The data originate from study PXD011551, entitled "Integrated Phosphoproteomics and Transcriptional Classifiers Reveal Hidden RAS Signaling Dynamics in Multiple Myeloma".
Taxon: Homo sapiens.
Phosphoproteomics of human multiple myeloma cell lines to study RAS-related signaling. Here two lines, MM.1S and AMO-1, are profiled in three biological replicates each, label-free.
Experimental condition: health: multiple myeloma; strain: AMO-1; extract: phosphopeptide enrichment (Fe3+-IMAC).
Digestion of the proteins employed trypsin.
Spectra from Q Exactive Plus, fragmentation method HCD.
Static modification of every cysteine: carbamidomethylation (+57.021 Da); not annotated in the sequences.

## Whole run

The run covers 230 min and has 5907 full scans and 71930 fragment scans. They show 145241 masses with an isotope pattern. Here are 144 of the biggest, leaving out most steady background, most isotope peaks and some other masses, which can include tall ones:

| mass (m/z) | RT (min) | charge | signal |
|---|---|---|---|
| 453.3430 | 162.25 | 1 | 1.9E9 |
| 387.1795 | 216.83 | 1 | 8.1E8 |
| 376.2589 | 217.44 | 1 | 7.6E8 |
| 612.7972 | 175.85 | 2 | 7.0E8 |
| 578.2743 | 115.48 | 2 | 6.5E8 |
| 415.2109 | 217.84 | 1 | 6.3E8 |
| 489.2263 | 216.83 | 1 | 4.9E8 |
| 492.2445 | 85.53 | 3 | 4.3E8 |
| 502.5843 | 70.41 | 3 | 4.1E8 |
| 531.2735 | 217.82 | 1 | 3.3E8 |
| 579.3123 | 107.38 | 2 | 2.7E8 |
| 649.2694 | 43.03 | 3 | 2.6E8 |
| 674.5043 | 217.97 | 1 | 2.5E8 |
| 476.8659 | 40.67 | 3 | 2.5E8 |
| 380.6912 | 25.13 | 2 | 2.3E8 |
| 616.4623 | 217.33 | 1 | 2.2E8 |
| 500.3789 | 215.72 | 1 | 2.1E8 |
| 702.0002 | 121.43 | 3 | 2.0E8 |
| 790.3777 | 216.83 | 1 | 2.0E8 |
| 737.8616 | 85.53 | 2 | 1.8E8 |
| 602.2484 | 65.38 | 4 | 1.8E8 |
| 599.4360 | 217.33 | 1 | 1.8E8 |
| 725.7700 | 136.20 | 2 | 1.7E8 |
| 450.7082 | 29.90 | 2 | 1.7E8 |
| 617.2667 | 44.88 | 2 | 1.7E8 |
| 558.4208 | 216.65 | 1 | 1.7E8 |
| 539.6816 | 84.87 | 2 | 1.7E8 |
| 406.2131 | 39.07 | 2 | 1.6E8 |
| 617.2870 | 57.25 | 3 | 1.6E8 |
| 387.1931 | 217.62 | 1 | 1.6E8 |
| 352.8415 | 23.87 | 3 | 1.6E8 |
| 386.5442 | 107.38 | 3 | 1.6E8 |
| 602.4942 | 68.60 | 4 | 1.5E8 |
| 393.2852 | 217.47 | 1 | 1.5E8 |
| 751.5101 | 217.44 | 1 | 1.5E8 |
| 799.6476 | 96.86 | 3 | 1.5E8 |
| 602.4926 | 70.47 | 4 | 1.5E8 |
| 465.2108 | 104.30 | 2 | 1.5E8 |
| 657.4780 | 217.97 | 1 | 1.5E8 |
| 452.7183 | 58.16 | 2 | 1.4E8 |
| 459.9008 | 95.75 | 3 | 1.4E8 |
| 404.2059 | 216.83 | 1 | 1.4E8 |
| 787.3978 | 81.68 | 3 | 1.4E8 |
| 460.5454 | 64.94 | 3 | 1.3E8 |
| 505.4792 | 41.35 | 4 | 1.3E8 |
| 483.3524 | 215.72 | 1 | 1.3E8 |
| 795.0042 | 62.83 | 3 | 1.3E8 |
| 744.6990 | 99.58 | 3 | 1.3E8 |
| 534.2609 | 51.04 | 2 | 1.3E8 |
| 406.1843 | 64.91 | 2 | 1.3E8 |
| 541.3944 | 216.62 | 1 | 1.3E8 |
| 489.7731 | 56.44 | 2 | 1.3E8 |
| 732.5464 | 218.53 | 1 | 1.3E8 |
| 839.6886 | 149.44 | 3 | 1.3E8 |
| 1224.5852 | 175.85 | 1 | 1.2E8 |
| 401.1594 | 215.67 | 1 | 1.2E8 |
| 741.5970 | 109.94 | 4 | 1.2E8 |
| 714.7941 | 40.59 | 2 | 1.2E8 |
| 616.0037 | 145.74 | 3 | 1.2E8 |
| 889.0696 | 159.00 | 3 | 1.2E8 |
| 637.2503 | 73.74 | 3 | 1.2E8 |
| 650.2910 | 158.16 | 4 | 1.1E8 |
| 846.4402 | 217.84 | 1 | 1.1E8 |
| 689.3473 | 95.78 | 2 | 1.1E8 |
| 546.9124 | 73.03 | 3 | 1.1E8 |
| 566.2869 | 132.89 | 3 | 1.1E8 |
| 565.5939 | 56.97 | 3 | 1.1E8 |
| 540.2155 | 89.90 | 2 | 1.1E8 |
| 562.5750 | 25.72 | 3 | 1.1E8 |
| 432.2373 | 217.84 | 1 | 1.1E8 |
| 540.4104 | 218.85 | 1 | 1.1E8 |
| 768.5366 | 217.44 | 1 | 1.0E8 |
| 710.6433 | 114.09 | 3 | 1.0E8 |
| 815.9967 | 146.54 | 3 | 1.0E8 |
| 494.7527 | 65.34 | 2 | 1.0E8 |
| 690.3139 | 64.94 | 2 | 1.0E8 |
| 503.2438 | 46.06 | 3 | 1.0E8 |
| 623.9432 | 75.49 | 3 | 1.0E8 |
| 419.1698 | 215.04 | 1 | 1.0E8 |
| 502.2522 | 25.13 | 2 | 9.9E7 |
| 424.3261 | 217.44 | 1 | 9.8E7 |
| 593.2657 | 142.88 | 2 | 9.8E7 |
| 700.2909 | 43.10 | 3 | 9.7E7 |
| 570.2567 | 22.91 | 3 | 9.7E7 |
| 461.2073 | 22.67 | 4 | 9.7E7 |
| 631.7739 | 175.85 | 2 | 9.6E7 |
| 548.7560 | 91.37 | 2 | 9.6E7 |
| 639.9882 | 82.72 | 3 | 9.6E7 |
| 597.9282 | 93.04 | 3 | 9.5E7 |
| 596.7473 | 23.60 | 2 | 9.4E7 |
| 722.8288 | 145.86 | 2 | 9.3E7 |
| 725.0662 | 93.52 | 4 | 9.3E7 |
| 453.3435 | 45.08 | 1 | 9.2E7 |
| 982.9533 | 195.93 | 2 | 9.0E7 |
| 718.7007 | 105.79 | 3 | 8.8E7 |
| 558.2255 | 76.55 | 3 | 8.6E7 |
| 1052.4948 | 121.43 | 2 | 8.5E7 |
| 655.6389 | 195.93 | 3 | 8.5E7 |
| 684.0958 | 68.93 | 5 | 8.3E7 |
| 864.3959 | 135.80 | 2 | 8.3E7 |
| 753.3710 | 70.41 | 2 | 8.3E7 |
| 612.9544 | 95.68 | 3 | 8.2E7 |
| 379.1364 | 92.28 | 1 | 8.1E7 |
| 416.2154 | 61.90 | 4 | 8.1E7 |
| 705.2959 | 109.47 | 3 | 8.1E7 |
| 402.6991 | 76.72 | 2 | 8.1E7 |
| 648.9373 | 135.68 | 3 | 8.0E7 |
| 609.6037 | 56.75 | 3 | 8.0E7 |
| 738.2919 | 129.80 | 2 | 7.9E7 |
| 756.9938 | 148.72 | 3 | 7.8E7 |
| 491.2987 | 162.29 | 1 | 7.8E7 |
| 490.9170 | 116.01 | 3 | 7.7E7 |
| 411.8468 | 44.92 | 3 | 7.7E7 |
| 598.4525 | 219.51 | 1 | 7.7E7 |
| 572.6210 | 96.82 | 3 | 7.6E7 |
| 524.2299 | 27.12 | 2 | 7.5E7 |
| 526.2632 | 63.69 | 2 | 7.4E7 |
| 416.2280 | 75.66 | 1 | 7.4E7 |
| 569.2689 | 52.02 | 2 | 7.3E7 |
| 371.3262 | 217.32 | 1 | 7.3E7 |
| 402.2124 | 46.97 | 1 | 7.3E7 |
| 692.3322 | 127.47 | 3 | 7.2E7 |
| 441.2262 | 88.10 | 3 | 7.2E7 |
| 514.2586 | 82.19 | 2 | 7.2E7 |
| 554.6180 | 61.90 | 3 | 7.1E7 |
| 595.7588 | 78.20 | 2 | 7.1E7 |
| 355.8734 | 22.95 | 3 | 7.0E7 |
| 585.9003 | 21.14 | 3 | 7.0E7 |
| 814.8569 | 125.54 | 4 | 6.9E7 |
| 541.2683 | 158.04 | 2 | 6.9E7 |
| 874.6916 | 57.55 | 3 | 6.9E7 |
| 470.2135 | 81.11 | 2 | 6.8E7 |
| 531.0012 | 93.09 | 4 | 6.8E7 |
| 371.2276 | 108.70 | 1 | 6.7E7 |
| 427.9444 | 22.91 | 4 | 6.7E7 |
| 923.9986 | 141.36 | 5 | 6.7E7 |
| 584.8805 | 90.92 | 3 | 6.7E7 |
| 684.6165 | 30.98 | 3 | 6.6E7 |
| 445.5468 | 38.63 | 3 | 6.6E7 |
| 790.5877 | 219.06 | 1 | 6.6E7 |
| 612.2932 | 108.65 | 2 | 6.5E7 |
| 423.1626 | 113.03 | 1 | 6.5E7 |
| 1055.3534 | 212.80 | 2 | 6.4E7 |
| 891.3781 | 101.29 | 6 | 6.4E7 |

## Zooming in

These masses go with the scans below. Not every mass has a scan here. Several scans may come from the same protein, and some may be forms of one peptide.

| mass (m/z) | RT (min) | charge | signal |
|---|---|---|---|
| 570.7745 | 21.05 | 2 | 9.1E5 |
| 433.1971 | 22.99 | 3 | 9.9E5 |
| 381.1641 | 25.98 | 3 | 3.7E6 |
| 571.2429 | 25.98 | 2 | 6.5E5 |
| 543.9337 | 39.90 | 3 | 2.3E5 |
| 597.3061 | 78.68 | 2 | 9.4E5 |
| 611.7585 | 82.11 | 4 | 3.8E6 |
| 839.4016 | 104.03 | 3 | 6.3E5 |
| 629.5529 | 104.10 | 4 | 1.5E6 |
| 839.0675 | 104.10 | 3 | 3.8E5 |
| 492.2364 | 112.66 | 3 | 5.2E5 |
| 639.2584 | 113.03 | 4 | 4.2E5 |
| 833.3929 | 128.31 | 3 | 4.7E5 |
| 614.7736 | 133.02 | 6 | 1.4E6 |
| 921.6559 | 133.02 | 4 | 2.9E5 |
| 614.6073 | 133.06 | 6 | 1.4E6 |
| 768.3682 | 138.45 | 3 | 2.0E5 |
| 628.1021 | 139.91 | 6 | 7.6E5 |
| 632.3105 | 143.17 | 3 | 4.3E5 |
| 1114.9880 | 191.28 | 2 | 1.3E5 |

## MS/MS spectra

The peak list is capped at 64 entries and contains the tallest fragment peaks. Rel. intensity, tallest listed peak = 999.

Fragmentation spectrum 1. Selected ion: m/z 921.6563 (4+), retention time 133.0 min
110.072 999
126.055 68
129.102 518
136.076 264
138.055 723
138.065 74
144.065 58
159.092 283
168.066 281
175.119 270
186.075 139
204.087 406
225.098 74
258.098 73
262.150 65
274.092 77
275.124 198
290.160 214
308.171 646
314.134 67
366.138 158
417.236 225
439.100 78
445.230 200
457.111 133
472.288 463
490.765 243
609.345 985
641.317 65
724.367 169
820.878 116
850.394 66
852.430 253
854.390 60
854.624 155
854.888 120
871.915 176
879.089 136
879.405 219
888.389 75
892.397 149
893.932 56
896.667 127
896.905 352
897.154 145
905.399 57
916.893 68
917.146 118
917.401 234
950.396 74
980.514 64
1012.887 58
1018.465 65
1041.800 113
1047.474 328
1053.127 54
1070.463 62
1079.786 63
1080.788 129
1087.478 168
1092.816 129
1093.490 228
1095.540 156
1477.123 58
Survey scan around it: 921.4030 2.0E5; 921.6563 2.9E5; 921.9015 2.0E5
Matched peaks: y1 +R at 175.119 | y2 +S at 262.150 | y4 +PI at 472.288 | y5 +H at 609.345 | y6 +D at 724.367 | y7 +Q at 852.430 | y8 +K at 980.514 | y8++ at 490.765 | y9 +D at 1095.540 | y10++ +W at 641.317 | y14++ at 893.932 | y27+++ at 1079.786 | b3 +IGH at 308.171 | b4 +H at 445.230 | b9 at 950.396 | b18++ at 1012.887 | y13-NH3++ at 820.878 | b3-H2O at 290.160 | b20-H3PO4++ at 1070.463 | a4 at 417.236 | prec-H3PO4++++ at 896.667 | prec-NH3++++ at 916.893 | internal-HS at 225.098 | internal-HH at 275.124 | immonium H at 110.072 | immonium Y at 136.076 | immonium W at 159.092 | prec-NH3++++ isotope at 917.146 | prec-NH3++++ 2nd isotope at 917.401
Peptide call: IGHHSTSDDS[Phospho]SAYRSVDEVNYWDKQDHPISR picked at isotope +2
Certainty: doubtful, 35%
Not ruled out: IGHHSTSDDSS[Phospho]AYRSVDEVNYWDKQDHPISR picked at isotope +2 - doubtful, 25%; IGHHSTSDDSSAYRS[Phospho]VDEVNYWDKQDHPISR picked at isotope +2 - doubtful, 25%
From: 2-oxoisovalerate dehydrogenase subunit alpha, mitochondrial (BCKDHA, P12694)

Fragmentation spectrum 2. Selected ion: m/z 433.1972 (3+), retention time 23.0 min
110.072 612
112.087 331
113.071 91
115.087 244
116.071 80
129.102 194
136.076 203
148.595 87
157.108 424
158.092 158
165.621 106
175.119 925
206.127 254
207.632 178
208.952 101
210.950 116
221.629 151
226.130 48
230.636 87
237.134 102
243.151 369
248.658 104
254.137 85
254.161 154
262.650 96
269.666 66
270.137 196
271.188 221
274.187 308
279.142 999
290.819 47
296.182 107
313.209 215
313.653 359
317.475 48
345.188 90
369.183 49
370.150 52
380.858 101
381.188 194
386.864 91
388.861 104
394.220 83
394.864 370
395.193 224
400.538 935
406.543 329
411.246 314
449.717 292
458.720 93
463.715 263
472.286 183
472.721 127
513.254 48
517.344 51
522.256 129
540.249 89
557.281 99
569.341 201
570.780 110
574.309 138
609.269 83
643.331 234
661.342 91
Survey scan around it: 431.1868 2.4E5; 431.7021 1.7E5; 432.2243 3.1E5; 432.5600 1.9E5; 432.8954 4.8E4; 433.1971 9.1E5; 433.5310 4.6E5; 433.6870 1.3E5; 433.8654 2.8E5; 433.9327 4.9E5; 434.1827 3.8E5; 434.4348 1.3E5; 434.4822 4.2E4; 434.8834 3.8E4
Matched peaks: y1 +R at 175.119 | y2 +V at 274.187 | y3 +H at 411.246 | y3++ at 206.127 | y4 +Y at 574.309 | b2 +RR at 313.209 | b2++ at 157.108 | b3++ +E at 221.629 | b4 +D at 557.281 | b4++ at 279.142 | y1-NH3 at 158.092 | y3-NH3 at 394.220 | y5-H3PO4 at 643.331 | y8-H3PO4++ at 522.256 | b2-NH3 at 296.182 | b2-NH3++ at 148.595 | b4-NH3 at 540.249 | b4-H2O++ at 270.137 | b5-H3PO4++ at 313.653 | b7-H3PO4++ at 463.715 | b8-H3PO4++ at 513.254 | prec-H3PO4+++ at 400.538 | internal-HV at 237.134 | immonium H at 110.072 | immonium R-NH3 at 112.087 | immonium Y at 136.076
Peptide call: RREDS[Phospho]YHVR
Certainty: confident, 99%
From: Dual specificity protein kinase CLK2 (CLK2, P49760)

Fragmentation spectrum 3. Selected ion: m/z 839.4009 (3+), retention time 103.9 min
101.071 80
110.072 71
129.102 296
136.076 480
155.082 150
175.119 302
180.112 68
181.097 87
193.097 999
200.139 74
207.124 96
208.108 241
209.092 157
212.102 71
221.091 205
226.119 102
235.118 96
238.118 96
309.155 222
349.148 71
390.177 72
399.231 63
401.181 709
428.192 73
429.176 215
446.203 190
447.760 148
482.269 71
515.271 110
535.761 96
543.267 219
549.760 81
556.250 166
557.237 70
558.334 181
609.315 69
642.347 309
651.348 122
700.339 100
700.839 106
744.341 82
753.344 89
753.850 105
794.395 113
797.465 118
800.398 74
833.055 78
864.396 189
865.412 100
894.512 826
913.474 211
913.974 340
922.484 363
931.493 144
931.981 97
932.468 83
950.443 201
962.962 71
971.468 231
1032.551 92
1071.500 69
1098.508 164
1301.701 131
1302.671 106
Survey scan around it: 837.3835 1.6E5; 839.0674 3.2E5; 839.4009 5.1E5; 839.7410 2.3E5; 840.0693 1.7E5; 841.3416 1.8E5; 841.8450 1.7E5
Matched peaks: y1 +R at 175.119 | y5 at 558.334 | y8 +PAA at 797.465 | y8++ at 399.231 | y9 +P at 894.512 | y9++ at 447.760 | y14++ at 700.339 | y19++ at 971.468 | b2 +QP at 226.119 | b4 +GY at 446.203 | y10-H3PO4++ at 482.269 | y14-H3PO4 at 1301.701 | y14-H3PO4++ at 651.348 | y17-H2O++ at 865.412 | y19-H3PO4++ at 922.484 | y19-NH3++ at 962.962 | b2-H2O at 208.108 | b2-NH3 at 209.092 | b4-H2O at 428.192 | b4-NH3 at 429.176 | b5-H2O at 556.250 | b5-NH3 at 557.237 | b8-H2O at 864.396 | b10-H2O at 1098.508 | b10-H2O++ at 549.760 | a1 at 101.071 | prec-H2O+++ at 833.055 | internal-PG at 155.082 | internal-GY-CO at 193.097 | internal-PH-CO at 207.124 | internal-PN at 212.102 | internal-GY at 221.091 | internal-PH at 235.118 | internal-PPN at 309.155 | internal-GYQ at 349.148 | internal-PPNPH at 543.267 | immonium H at 110.072 | immonium Y at 136.076 | y14++ isotope at 700.839
Peptide call: QPGYQPPNPHPGPSS[Phospho]PPAAPASKR picked at isotope +1
Certainty: fairly confident, 85%
From: Ribonuclease P protein subunit p25 (RPP25, Q9BUL9)

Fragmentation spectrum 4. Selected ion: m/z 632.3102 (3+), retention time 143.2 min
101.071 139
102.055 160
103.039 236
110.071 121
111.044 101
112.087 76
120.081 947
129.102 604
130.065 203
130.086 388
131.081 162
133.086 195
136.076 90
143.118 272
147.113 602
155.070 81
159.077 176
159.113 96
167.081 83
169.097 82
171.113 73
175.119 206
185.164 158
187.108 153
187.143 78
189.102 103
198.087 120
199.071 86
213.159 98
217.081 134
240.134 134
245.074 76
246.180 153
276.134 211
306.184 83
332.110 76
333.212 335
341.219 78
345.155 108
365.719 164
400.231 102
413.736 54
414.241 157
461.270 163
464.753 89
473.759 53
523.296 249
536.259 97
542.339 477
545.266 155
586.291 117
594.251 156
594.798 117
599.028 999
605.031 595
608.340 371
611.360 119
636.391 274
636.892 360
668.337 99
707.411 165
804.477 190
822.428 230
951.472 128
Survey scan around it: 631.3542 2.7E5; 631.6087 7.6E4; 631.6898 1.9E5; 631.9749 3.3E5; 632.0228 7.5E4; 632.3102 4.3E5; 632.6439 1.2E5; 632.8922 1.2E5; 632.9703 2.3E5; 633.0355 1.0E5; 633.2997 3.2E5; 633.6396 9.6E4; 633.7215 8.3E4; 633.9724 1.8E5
Matched peaks: y1 +K at 147.113 | y2 +V at 246.180 | y3 +S at 333.212 | y4 +Q at 461.270 | y5 +F at 608.340 | y6 +V at 707.411 | y7 +D at 822.428 | y8 +E at 951.472 | b2 +AS at 159.077 | b4 +VR at 414.241 | b5 +K at 542.339 | b10++ at 594.251 | y1-H2O at 129.102 | y1-NH3 at 130.086 | b3-H2O at 240.134 | b6-H3PO4 at 611.360 | b6-H3PO4++ at 306.184 | b10-H3PO4++ at 545.266 | b11-H3PO4++ at 594.798 | b12-H3PO4++ at 668.337 | a2 at 131.081 | internal-SV-CO at 159.113 | internal-SV-H2O at 169.097 | internal-SV at 187.108 | internal-SE-H2O at 199.071 | internal-SE at 217.081 | internal-ED at 245.074 | internal-FQ at 276.134 | internal-SED at 332.110 | immonium Q at 101.071 | immonium E at 102.055 | immonium R-NH3 at 112.087 | immonium F at 120.081
Peptide call: ASVRKS[Phospho]FSEDVFQSVK picked at isotope +1
Certainty: leaning, 75%
Not ruled out: ASVRKSFS[Phospho]EDVFQSVK picked at isotope +1 - doubtful, 25%
From: A-kinase anchor protein 11 (AKAP11, Q9UKA4)

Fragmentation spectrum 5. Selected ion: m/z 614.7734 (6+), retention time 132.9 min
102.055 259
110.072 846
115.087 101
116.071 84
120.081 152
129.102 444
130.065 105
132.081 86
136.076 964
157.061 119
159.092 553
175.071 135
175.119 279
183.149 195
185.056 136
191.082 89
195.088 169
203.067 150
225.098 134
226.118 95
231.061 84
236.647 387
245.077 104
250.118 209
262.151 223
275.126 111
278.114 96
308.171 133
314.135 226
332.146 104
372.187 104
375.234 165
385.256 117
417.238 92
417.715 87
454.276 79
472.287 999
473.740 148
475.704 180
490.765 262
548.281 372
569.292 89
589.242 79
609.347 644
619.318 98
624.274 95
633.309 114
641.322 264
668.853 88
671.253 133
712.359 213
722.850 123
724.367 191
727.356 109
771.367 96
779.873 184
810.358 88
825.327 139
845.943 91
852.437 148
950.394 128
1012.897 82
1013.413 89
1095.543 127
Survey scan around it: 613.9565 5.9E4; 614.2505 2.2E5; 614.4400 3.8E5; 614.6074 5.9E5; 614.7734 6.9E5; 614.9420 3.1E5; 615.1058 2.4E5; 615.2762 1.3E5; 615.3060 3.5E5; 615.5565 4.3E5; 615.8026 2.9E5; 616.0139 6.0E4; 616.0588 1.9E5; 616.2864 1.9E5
Matched peaks: y1 +R at 175.119 | y2 +S at 262.151 | y3 +I at 375.234 | y4 +P at 472.287 | y4++ at 236.647 | y5 +H at 609.347 | y6 +D at 724.367 | y7 +Q at 852.437 | y8++ +K at 490.765 | y9 +D at 1095.543 | y9++ at 548.281 | y10++ +W at 641.322 | y11++ +Y at 722.850 | y12++ +N at 779.873 | b3 +IGH at 308.171 | b6 +HST at 633.309 | b9 +SDD at 950.394 | b9++ at 475.704 | b18++ at 1012.897 | y4-H2O at 454.276 | y7-H2O++ at 417.715 | y12-NH3++ at 771.367 | b12-H3PO4++ at 589.242 | internal-SD-CO at 175.071 | internal-SD-H2O at 185.056 | internal-GH at 195.088 | internal-SD at 203.067 | internal-HS at 225.098 | internal-DD at 231.061 | internal-DE at 245.077 | internal-NY-CO at 250.118 | internal-HH at 275.126 | internal-NY at 278.114 | internal-GHH at 332.146 | internal-DKQ at 372.187 | immonium E at 102.055 | immonium H at 110.072 | immonium Y at 136.076 | immonium W at 159.092
Peptide call: IGHHSTSDDS[Phospho]SAYRSVDEVNYWDKQDHPISR picked at isotope +2
Certainty: tentative, 40%
Not ruled out: IGHHSTSDDSSAYRS[Phospho]VDEVNYWDKQDHPISR picked at isotope +2 - doubtful, 25%; IGHHSTSDDSS[Phospho]AYRSVDEVNYWDKQDHPISR picked at isotope +2 - doubtful, 25%
From: 2-oxoisovalerate dehydrogenase subunit alpha, mitochondrial (BCKDHA, P12694)

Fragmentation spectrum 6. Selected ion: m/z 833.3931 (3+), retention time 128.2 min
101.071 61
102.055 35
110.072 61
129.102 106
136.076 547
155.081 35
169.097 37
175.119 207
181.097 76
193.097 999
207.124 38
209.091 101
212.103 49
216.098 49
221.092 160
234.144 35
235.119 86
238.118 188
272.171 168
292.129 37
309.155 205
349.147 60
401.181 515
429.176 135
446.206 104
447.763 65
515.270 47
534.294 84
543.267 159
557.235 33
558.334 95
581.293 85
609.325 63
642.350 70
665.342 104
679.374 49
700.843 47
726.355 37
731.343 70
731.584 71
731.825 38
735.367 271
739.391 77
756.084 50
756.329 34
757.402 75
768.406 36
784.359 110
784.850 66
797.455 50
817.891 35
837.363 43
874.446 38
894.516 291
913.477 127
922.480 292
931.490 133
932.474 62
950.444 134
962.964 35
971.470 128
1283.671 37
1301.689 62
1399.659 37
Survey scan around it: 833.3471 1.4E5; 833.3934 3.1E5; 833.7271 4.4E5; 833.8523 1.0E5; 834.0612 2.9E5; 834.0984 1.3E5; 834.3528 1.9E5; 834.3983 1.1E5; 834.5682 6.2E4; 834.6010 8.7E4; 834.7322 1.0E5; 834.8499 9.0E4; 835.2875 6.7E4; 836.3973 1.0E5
Matched peaks: y1 +R at 175.119 | y5 at 558.334 | y8 +PAA at 797.455 | y9 +P at 894.516 | y9++ at 447.763 | y14 at 1399.659 | y19++ at 971.470 | b2 +[Gln->pyro-Glu]-QP at 209.091 | b4 +GY at 429.176 | b5 +Q at 557.235 | y14-H3PO4 at 1301.689 | y16-H3PO4++ at 768.406 | y19-H3PO4++ at 922.480 | y19-NH3++ at 962.964 | a2 at 181.097 | a3 at 238.118 | a4 at 401.181 | internal-PPN at 309.155 | internal-GYQ at 349.147 | internal-PGYQ at 446.206 | internal-PPNPH at 543.267 | immonium Q at 101.071 | immonium H at 110.072 | immonium Y at 136.076
Peptide call: [Gln->pyro-Glu]-QPGYQPPNPHPGPSS[Phospho]PPAAPASKR
Certainty: leaning, 75%
Not ruled out: [Gln->pyro-Glu]-QPGYQPPNPHPGPS[Phospho]SPPAAPASKR - doubtful, 10%
From: Ribonuclease P protein subunit p25 (RPP25, Q9BUL9)

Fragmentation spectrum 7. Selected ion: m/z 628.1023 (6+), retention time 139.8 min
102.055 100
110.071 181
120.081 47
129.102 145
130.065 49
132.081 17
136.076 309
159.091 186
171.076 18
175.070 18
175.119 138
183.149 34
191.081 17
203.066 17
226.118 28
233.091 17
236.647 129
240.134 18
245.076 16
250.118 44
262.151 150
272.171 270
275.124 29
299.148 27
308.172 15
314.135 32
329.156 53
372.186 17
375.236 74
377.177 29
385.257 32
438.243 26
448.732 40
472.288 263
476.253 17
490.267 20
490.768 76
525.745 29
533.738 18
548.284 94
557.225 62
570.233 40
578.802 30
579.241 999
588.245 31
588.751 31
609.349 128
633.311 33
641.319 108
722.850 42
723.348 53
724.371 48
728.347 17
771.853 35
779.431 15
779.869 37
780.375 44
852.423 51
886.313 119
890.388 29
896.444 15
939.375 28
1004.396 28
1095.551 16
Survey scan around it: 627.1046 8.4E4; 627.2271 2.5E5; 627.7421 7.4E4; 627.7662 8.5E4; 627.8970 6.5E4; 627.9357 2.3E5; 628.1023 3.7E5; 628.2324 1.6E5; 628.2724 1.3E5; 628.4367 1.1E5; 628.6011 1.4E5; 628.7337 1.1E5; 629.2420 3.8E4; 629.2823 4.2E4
Matched peaks: y1 +R at 175.119 | y2 +S at 262.151 | y3 +I at 375.236 | y4 +P at 472.288 | y4++ at 236.647 | y5 +H at 609.349 | y6 +D at 724.371 | y7 +Q at 852.423 | y8++ +K at 490.768 | y9 +D at 1095.551 | y9++ at 548.284 | y10++ +W at 641.319 | y11++ +Y at 722.850 | y12++ +N at 779.869 | b3 +IGH at 308.172 | b6 +HST at 633.311 | b17-H3PO4++ at 939.375 | internal-SS at 175.070 | internal-DS at 203.066 | internal-DE at 245.076 | internal-HH at 275.124 | internal-DKQ at 372.186 | immonium E at 102.055 | immonium H at 110.071 | immonium Y at 136.076 | immonium W at 159.091 | y11++ isotope at 723.348 | y12++ isotope at 780.375
Peptide call: IGHHSTS[Phospho]DDSSAYRS[Phospho]VDEVNYWDKQDHPISR picked at isotope +2
Certainty: doubtful, 15%
Not ruled out: IGHHSTS[Phospho]DDSS[Phospho]AYRSVDEVNYWDKQDHPISR picked at isotope +2 - doubtful, 10%; IGHHSTS[Phospho]DDS[Phospho]SAYRSVDEVNYWDKQDHPISR picked at isotope +2 - doubtful, 10%; IGHHSTSDDS[Phospho]SAYRS[Phospho]VDEVNYWDKQDHPISR picked at isotope +2 - doubtful, 5%
From: 2-oxoisovalerate dehydrogenase subunit alpha, mitochondrial (BCKDHA, P12694), if the peptide is right

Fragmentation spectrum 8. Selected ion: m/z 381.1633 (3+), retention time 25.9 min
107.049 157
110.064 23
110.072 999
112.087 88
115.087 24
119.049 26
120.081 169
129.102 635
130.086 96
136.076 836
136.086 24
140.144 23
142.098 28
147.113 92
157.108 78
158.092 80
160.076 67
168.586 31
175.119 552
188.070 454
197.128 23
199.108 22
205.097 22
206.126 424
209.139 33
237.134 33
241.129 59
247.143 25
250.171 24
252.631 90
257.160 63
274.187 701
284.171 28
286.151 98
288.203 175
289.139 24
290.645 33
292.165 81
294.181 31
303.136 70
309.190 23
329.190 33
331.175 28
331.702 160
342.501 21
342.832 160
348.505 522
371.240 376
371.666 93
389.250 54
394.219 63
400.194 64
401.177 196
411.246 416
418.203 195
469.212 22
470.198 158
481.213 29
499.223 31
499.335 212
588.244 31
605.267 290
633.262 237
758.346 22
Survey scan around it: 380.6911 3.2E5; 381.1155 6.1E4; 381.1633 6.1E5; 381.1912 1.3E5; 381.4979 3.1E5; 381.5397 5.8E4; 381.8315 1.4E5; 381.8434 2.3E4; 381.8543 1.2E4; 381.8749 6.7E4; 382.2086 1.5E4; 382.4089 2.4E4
Against scan 2, the neutral mass is about 156.10 Da lighter. The peaks in common include that scan's y1, y2, y3 and y3++. Shifted by that mass: scan 2's b4 to 401.177 (b3 here).
Matched peaks: y1 +R at 175.119 | y2 +V at 274.187 | y3 +H at 411.246 | y3++ at 206.126 | b2 +RE at 286.151 | b3 +D at 401.177 | y1-H2O at 157.108 | y1-NH3 at 158.092 | y2-NH3 at 257.160 | y3-NH3 at 394.219 | b4-H3PO4 at 470.198 | b5-H3PO4 at 633.262 | prec-H3PO4+++ at 348.505 | internal-HV-CO at 209.139 | internal-HV at 237.134 | internal-YHV at 400.194 | immonium H at 110.072 | immonium R-NH3 at 112.087 | immonium Y at 136.076
Peptide call: REDS[Phospho]YHVR
Certainty: confident, 98%
From: Dual specificity protein kinase CLK2 (CLK2, P49760)

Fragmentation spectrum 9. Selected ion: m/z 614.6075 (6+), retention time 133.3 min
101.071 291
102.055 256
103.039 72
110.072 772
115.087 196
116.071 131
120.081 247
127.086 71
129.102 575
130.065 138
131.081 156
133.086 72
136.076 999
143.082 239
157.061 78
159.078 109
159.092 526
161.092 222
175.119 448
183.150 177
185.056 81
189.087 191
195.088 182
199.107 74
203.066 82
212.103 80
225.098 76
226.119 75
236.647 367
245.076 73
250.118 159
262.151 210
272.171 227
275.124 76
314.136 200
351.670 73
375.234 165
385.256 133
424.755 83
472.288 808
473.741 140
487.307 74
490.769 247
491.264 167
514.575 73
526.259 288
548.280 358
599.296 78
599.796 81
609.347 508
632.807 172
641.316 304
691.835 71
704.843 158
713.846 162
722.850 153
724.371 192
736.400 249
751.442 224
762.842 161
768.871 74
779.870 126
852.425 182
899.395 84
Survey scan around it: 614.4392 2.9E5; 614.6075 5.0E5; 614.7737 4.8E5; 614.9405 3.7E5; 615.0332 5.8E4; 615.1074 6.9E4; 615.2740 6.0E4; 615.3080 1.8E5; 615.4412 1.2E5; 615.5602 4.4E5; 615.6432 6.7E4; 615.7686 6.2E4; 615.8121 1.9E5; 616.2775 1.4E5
Matched peaks: y1 +R at 175.119 | y2 +S at 262.151 | y3 +I at 375.234 | y4 +P at 472.288 | y4++ at 236.647 | y5 +H at 609.347 | y6 +D at 724.371 | y7 +Q at 852.425 | y8++ +K at 490.769 | y9++ +D at 548.280 | y10++ +W at 641.316 | y11++ +Y at 722.850 | y12++ +N at 779.870 | y10-NH3++ at 632.807 | y11-H2O++ at 713.846 | b7-H3PO4++ at 351.670 | b17-H3PO4++ at 899.395 | internal-SA-CO at 131.081 | internal-SA at 159.078 | internal-TS-CO at 161.092 | internal-SD-H2O at 185.056 | internal-TS at 189.087 | internal-GH at 195.088 | internal-SD at 203.066 | internal-DE at 245.076 | internal-HH at 275.124 | immonium Q at 101.071 | immonium E at 102.055 | immonium H at 110.072 | immonium Y at 136.076 | immonium W at 159.092
Peptide call: IGHHS[Phospho]TSDDSSAYRSVDEVNYWDKQDHPISR picked at isotope +1
Certainty: doubtful, 30%
Not ruled out: IGHHSTS[Phospho]DDSSAYRSVDEVNYWDKQDHPISR picked at isotope +1 - doubtful, 25%; IGHHST[Phospho]SDDSSAYRSVDEVNYWDKQDHPISR picked at isotope +1 - doubtful, 10%; IGHHSTSDDS[Phospho]SAYRSVDEVNYWDKQDHPISR picked at isotope +1 - doubtful, 10%
From: 2-oxoisovalerate dehydrogenase subunit alpha, mitochondrial (BCKDHA, P12694), if the peptide is right

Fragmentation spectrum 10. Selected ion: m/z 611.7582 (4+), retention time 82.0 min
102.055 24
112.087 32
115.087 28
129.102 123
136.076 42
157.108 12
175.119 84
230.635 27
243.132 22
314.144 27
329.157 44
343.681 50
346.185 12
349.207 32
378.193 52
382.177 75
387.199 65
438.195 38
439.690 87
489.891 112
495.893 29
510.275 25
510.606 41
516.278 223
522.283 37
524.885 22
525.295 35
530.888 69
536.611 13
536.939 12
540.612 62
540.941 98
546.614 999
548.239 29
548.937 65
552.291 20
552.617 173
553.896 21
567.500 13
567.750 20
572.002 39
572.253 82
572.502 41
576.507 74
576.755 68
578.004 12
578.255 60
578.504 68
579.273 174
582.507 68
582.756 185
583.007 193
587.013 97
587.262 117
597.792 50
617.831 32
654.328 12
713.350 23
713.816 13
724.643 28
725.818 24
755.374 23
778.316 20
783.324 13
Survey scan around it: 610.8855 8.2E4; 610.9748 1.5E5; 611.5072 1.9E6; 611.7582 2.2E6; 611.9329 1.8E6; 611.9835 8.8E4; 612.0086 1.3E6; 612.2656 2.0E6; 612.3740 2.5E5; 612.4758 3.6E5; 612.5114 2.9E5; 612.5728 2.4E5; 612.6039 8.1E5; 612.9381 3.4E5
Matched peaks: none made
Peptide call: unknown

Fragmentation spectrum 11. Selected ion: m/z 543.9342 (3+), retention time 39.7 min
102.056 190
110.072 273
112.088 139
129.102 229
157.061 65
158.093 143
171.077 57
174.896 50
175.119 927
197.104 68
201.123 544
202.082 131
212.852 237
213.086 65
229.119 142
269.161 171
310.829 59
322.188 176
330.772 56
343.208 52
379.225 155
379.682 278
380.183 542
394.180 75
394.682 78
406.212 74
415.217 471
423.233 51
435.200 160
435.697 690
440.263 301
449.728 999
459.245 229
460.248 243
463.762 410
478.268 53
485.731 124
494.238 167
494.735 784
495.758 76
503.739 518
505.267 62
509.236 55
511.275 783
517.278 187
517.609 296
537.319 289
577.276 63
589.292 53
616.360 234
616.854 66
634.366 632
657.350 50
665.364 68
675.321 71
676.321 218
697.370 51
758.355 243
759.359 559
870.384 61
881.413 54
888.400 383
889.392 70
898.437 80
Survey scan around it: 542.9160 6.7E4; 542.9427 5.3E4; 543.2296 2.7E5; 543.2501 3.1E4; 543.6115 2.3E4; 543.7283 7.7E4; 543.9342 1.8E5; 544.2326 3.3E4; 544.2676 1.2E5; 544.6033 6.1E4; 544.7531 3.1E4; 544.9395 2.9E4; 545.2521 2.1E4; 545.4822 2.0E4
Matched peaks: y1 +R at 175.119 | y3 +PA at 343.208 | y4 +P at 440.263 | y5 +P at 537.319 | y5++ at 269.161 | y6 +P at 634.366 | b2 +SN at 202.082 | b7++ at 415.217 | y1-NH3 at 158.093 | y4-NH3 at 423.233 | b6-NH3 at 697.370 | b7-H2O++ at 406.212 | b8-H3PO4++ at 449.728 | prec-H3PO4+++ at 511.275 | immonium R-NH3 at 112.088
Peptide call: SNSLRRDS[Phospho]PPPPAR
Certainty: fairly confident, 95%
From: Serine/threonine-protein kinase PAK 4 (PAK4, O96013)

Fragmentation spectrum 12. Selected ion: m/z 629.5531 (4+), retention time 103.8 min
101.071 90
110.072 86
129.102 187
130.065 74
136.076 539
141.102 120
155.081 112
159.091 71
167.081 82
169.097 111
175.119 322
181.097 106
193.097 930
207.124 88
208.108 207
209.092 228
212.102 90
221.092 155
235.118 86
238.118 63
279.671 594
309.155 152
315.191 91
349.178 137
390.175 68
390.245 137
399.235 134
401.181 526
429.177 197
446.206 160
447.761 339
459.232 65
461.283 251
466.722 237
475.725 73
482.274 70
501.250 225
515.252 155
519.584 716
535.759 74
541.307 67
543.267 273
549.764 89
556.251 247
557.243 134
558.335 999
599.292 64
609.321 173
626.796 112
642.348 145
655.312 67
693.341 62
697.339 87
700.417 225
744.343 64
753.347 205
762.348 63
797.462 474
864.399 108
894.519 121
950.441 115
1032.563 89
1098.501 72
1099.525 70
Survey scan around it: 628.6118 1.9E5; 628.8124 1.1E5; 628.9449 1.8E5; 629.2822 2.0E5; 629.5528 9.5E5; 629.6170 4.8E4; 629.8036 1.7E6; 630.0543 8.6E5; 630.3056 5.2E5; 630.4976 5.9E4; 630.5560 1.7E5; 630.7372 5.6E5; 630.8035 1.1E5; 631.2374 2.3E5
Matched peaks: y1 +R at 175.119 | y3 +SK at 390.245 | y4 +A at 461.283 | y5 +P at 558.335 | y5++ at 279.671 | y6++ +A at 315.191 | y8 +PA at 797.462 | y8++ at 399.235 | y9 +P at 894.519 | y9++ at 447.761 | b4 at 446.206 | y5-NH3 at 541.307 | y10-H3PO4++ at 482.274 | b2-H2O at 208.108 | b2-NH3 at 209.092 | b4-NH3 at 429.177 | b5-H2O at 556.251 | b8-H2O at 864.399 | b10-H2O at 1098.501 | b10-H2O++ at 549.764 | b12-H2O++ at 626.796 | b15-H3PO4++ at 762.348 | a1 at 101.071 | internal-PA-CO at 141.102 | internal-PG at 155.081 | internal-PA at 169.097 | internal-GY-CO at 193.097 | internal-PH-CO at 207.124 | internal-PN at 212.102 | internal-GY at 221.092 | internal-PH at 235.118 | internal-PPN at 309.155 | internal-PPNPH at 543.267 | immonium H at 110.072 | immonium Y at 136.076
Peptide call: QPGYQPPNPHPGPSS[Phospho]PPAAPASKR
Certainty: fairly confident, 85%
Not ruled out: QPGYQPPNPHPGPS[Phospho]SPPAAPASKR - doubtful, 5%
From: Ribonuclease P protein subunit p25 (RPP25, Q9BUL9)

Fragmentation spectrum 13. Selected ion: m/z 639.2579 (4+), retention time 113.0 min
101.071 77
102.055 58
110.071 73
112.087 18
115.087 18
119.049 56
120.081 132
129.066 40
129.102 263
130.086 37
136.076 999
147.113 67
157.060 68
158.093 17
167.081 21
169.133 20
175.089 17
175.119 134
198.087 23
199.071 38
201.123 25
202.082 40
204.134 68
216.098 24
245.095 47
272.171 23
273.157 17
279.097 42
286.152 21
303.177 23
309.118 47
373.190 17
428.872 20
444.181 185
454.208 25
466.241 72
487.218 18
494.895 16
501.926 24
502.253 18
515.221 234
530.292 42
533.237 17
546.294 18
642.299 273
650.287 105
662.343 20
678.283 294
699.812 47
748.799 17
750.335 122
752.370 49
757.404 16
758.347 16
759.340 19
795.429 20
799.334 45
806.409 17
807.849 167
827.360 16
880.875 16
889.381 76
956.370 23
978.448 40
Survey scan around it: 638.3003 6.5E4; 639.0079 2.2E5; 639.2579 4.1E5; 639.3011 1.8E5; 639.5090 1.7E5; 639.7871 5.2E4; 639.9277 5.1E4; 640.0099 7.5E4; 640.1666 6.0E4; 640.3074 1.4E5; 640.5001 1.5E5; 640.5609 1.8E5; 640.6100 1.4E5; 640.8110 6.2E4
Matched peaks: y1 +R at 175.119 | y2 +Q at 303.177 | y3 +Y at 466.241 | y5 +YE at 758.347 | y10++ at 748.799 | b4 at 444.181 | b5 +A at 515.221 | b6 +Y at 678.283 | b8 +YD at 956.370 | y1-NH3 at 158.093 | y2-NH3 at 286.152 | y6-H3PO4 at 827.360 | y9-H3PO4++ at 642.299 | y10-H3PO4++ at 699.812 | y11-H3PO4++ at 750.335 | y12-H3PO4++ at 807.849 | y13-H3PO4++ at 889.381 | a6 at 650.287 | internal-YD at 279.097 | immonium Q at 101.071 | immonium E at 102.055 | immonium H at 110.071 | immonium R-NH3 at 112.087 | immonium Y at 136.076
Peptide call: DRGDAYYDTDYRHS[Phospho]YEYQR picked at isotope +1
Certainty: confident, 98%
From: Dual specificity protein kinase CLK2 (CLK2, P49760)

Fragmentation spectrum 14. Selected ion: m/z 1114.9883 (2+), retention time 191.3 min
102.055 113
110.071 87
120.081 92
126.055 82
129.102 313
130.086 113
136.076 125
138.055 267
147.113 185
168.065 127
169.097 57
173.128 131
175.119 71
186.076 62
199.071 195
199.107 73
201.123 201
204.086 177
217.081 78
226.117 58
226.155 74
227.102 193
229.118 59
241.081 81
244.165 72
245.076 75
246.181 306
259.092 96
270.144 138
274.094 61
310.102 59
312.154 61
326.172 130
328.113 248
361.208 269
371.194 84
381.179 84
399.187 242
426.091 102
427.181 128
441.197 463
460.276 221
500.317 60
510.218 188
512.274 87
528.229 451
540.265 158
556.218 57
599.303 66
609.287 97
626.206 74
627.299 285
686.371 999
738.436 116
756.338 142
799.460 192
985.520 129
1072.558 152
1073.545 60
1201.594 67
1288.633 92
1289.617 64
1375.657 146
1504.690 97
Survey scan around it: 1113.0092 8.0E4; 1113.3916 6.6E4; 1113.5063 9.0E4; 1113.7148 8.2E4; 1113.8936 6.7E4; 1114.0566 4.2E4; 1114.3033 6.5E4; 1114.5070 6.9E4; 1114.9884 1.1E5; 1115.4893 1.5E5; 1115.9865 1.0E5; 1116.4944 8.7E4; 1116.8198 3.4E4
Matched peaks: y1 +K at 147.113 | y2 +V at 246.181 | y3 +D at 361.208 | y4 +V at 460.276 | y6 +PE at 686.371 | y7 +L at 799.460 | y9 +GE at 985.520 | y10 +S at 1072.558 | y11 +E at 1201.594 | y12 +S at 1288.633 | y13 +S at 1375.657 | y14 +E at 1504.690 | b2 +SL at 201.123 | b5 +S[Phospho]EE at 626.206 | y1-H2O at 129.102 | y1-NH3 at 130.086 | b3-H3PO4 at 270.144 | b4-H3PO4 at 399.187 | b5-H3PO4 at 528.229 | b6-H3PO4 at 627.299 | b7-H3PO4 at 756.338 | a2 at 173.128 | internal-ES-H2O at 199.071 | internal-PE-CO at 199.107 | internal-ES at 217.081 | internal-PE at 227.102 | internal-EV at 229.118 | internal-EE-H2O at 241.081 | internal-EE at 259.092 | internal-PEV at 326.172 | internal-S[Phospho]EE at 426.091 | internal-PEVD at 441.197 | internal-PEVDV at 540.265 | immonium E at 102.055
Peptide call: SLS[Phospho]EEVESSESGELPEVDVK
Certainty: fairly confident, 90%
Not ruled out: S[Phospho]LSEEVESSESGELPEVDVK - doubtful, 5%
From: A-kinase anchor protein 11 (AKAP11, Q9UKA4)

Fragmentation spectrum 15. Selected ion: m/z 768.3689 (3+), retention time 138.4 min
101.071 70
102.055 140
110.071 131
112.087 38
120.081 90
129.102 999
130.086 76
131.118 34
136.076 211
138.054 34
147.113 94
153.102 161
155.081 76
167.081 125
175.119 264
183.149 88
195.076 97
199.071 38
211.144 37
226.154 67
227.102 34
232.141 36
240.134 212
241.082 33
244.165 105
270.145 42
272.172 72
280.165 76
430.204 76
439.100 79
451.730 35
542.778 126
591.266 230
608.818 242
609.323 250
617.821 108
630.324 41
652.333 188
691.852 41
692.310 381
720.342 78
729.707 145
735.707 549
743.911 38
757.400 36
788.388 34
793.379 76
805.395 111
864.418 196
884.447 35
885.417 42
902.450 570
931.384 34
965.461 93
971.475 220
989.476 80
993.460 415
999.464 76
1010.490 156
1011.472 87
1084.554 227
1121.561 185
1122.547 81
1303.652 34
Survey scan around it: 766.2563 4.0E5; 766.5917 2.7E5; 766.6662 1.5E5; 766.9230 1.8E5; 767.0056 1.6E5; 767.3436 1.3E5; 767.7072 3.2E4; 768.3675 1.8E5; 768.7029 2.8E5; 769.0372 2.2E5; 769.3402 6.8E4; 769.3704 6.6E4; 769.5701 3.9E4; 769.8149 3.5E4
Matched peaks: y1 +R at 175.119 | y5 at 591.266 | y6 +T at 692.310 | y7 +L at 805.395 | y8 +P at 902.450 | y8++ at 451.730 | y12++ at 720.342 | b4 at 430.204 | b6 +VT at 630.324 | b7 +Y at 793.379 | b8 +A at 864.418 | b9 +E at 993.460 | b10 +K at 1121.561 | b11++ +L at 617.821 | b16++ at 885.417 | y8-H2O at 884.447 | y9-H3PO4 at 971.475 | y10-H3PO4 at 1084.554 | y10-H3PO4++ at 542.778 | y14-H3PO4++ at 788.388 | b11-H2O++ at 608.818 | b12-H3PO4 at 1303.652 | b12-H3PO4++ at 652.333 | b14-H3PO4++ at 757.400 | a9 at 965.461 | prec-H3PO4+++ at 735.707 | internal-PL-CO at 183.149 | internal-PL at 211.144 | immonium Q at 101.071 | immonium E at 102.055 | immonium R-NH3 at 112.087 | immonium Y at 136.076 | b11-H2O++ isotope at 609.323
Peptide call: SADRVTYAEKLS[Phospho]PLTGQACR
Certainty: confident, 99%
From: A-kinase anchor protein 11 (AKAP11, Q9UKA4)

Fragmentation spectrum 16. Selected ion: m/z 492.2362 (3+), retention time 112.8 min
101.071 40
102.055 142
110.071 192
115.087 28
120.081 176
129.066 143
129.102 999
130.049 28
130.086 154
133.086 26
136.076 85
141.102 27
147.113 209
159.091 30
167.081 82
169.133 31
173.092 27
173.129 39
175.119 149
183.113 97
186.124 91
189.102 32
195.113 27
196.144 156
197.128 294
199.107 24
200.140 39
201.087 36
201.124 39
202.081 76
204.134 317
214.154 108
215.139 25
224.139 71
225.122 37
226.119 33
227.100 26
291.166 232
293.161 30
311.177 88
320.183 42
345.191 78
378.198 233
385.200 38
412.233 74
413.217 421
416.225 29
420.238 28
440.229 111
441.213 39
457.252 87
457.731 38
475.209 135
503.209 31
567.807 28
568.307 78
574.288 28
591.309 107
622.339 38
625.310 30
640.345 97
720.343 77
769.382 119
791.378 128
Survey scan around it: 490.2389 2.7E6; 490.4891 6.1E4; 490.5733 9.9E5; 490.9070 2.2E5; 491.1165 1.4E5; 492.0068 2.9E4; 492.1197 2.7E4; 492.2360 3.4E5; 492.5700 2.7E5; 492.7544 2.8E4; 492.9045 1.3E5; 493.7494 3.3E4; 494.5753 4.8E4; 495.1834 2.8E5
Matched peaks: y1 +K at 147.113 | y2 +G at 204.134 | y3 +S at 291.166 | y4 +S at 378.198 | y6 +VN at 591.309 | y7 +E at 720.343 | y1-H2O at 129.102 | y1-NH3 at 130.086 | y2-H2O at 186.124 | y5-NH3 at 475.209 | y6-NH3 at 574.288 | b2-H2O at 224.139 | b2-NH3 at 225.122 | a1 at 101.071 | a2 at 214.154 | immonium E at 102.055 | immonium F at 120.081
Peptide call: QIS[Phospho]FKAEVNSSGK
Certainty: confident, 99%
From: Ubiquitin-conjugating enzyme E2 J1 (UBE2J1, Q9Y385)

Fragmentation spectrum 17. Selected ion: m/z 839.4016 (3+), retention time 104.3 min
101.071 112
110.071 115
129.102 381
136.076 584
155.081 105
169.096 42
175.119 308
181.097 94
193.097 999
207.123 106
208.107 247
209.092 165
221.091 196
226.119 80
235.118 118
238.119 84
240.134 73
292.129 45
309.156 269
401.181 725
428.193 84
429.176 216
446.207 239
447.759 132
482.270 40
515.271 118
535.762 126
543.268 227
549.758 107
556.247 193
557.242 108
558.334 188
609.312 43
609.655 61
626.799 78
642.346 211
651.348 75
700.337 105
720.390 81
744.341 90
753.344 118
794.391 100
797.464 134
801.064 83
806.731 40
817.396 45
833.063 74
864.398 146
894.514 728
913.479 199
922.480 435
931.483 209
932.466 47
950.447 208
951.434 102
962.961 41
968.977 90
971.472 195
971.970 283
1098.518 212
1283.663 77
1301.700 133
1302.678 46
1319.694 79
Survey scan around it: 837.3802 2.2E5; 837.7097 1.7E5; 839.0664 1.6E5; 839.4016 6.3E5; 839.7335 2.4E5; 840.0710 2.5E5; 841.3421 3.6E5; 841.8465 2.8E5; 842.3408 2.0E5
Matched peaks: y1 +R at 175.119 | y5 at 558.334 | y8 +PAA at 797.464 | y9 +P at 894.514 | y9++ at 447.759 | y14++ at 700.337 | y16++ +PH at 817.396 | y19++ +PPN at 971.472 | b2 +QP at 226.119 | b4 +GY at 446.207 | y10-H3PO4++ at 482.270 | y14-H3PO4 at 1301.700 | y14-H3PO4++ at 651.348 | y19-H3PO4++ at 922.480 | y19-NH3++ at 962.961 | b2-H2O at 208.107 | b2-NH3 at 209.092 | b4-H2O at 428.193 | b4-NH3 at 429.176 | b5-H2O at 556.247 | b5-NH3 at 557.242 | b8-H2O at 864.398 | b10-H2O at 1098.518 | b10-H2O++ at 549.758 | b12-H2O++ at 626.799 | a1 at 101.071 | prec-H2O+++ at 833.063 | internal-PG at 155.081 | internal-PA at 169.096 | internal-GY-CO at 193.097 | internal-PH-CO at 207.123 | internal-GY at 221.091 | internal-PH at 235.118 | internal-PAA at 240.134 | internal-YQ at 292.129 | internal-PPN at 309.156 | internal-PPNPH at 543.268 | immonium H at 110.071 | immonium Y at 136.076 | y19++ isotope at 971.970
Peptide call: QPGYQPPNPHPGPSS[Phospho]PPAAPASKR picked at isotope +1
Certainty: fairly confident, 85%
From: Ribonuclease P protein subunit p25 (RPP25, Q9BUL9)

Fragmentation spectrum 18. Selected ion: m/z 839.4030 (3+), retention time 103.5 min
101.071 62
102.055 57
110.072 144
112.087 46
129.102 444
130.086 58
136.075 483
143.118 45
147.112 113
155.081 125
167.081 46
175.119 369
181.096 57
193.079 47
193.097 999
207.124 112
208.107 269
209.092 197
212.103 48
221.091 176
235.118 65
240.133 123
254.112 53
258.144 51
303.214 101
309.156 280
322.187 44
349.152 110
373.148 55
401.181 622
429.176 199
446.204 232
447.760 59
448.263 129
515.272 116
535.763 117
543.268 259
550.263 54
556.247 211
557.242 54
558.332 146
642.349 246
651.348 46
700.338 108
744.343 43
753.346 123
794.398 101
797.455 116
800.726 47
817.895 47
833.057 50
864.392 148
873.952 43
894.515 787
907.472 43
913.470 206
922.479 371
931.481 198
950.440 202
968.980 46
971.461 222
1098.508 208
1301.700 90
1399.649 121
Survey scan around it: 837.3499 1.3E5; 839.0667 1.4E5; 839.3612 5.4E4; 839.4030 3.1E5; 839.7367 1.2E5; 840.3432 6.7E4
Matched peaks: y1 +R at 175.119 | y2 +K at 303.214 | y5 +PAS at 558.332 | y8 +PAA at 797.455 | y9 +P at 894.515 | y9++ at 447.760 | y14 at 1399.649 | y14++ at 700.338 | y19++ at 971.461 | b4 at 446.204 | y14-H3PO4 at 1301.700 | y14-H3PO4++ at 651.348 | y18-H3PO4++ at 873.952 | y19-H3PO4++ at 922.479 | b2-H2O at 208.107 | b2-NH3 at 209.092 | b4-NH3 at 429.176 | b5-H2O at 556.247 | b5-NH3 at 557.242 | b8-H2O at 864.392 | b10-H2O at 1098.508 | a1 at 101.071 | prec-H2O+++ at 833.057 | internal-PG at 155.081 | internal-GY-CO at 193.097 | internal-PH-CO at 207.124 | internal-PN at 212.103 | internal-GY at 221.091 | internal-PH at 235.118 | internal-PAA at 240.133 | internal-PPN at 309.156 | internal-GYQ at 349.152 | internal-PPNPH at 543.268 | immonium H at 110.072 | immonium R-NH3 at 112.087 | immonium Y at 136.075 | y9++ isotope at 448.263
Peptide call: QPGYQPPNPHPGPSS[Phospho]PPAAPASKR picked at isotope +1
Certainty: leaning, 75%
Not ruled out: QPGYQPPNPHPGPS[Phospho]SPPAAPASKR picked at isotope +1 - doubtful, 10%
From: Ribonuclease P protein subunit p25 (RPP25, Q9BUL9)

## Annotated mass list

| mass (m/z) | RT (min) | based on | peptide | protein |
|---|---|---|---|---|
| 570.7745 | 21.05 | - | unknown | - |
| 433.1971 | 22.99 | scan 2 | RREDS[Phospho]YHVR | CLK2 |
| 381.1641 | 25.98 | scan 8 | REDS[Phospho]YHVR | CLK2 |
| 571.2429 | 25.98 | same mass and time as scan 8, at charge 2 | REDS[Phospho]YHVR | CLK2 |
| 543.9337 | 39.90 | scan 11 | SNSLRRDS[Phospho]PPPPAR | PAK4 |
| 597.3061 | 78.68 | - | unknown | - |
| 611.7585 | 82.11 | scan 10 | unknown | - |
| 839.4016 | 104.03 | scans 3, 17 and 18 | QPGYQPPNPHPGPSS[Phospho]PPAAPASKR picked at isotope +1 | RPP25 |
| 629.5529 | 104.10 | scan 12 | QPGYQPPNPHPGPSS[Phospho]PPAAPASKR (site uncertain) | RPP25 |
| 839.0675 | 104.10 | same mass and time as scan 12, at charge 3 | QPGYQPPNPHPGPSS[Phospho]PPAAPASKR (site uncertain) | RPP25 |
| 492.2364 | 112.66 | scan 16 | QIS[Phospho]FKAEVNSSGK | UBE2J1 |
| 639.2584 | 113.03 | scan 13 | DRGDAYYDTDYRHS[Phospho]YEYQR picked at isotope +1 | CLK2 |
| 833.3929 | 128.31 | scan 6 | [Gln->pyro-Glu]-QPGYQPPNPHPGPSS[Phospho]PPAAPASKR (site uncertain) | RPP25 |
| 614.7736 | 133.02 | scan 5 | IGHHSTSDDS[Phospho]SAYRSVDEVNYWDKQDHPISR picked at isotope +2 (site uncertain) | BCKDHA |
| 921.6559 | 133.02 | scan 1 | IGHHSTSDDS[Phospho]SAYRSVDEVNYWDKQDHPISR picked at isotope +2 (site uncertain) | BCKDHA |
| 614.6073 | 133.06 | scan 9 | IGHHS[Phospho]TSDDSSAYRSVDEVNYWDKQDHPISR picked at isotope +1 (only a guess) | BCKDHA, if the peptide is right |
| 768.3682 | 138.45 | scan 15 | SADRVTYAEKLS[Phospho]PLTGQACR | AKAP11 |
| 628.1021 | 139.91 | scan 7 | IGHHSTS[Phospho]DDSSAYRS[Phospho]VDEVNYWDKQDHPISR picked at isotope +2 (only a guess) | BCKDHA, if the peptide is right |
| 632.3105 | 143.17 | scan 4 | ASVRKS[Phospho]FSEDVFQSVK picked at isotope +1 (site uncertain) | AKAP11 |
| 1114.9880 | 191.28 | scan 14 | SLS[Phospho]EEVESSESGELPEVDVK (site uncertain) | AKAP11 |

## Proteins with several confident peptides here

- Scans 2, 8 and 13: 3 peptides of Dual specificity protein kinase CLK2 (CLK2, P49760). These scans cover residues 46-54 and 85-103 of its 499 residues.
- Scans 4, 14 and 15: 3 peptides of A-kinase anchor protein 11 (AKAP11, Q9UKA4). These scans cover residues 13-28, 1169-1188 and 1569-1588 of its 1901 residues.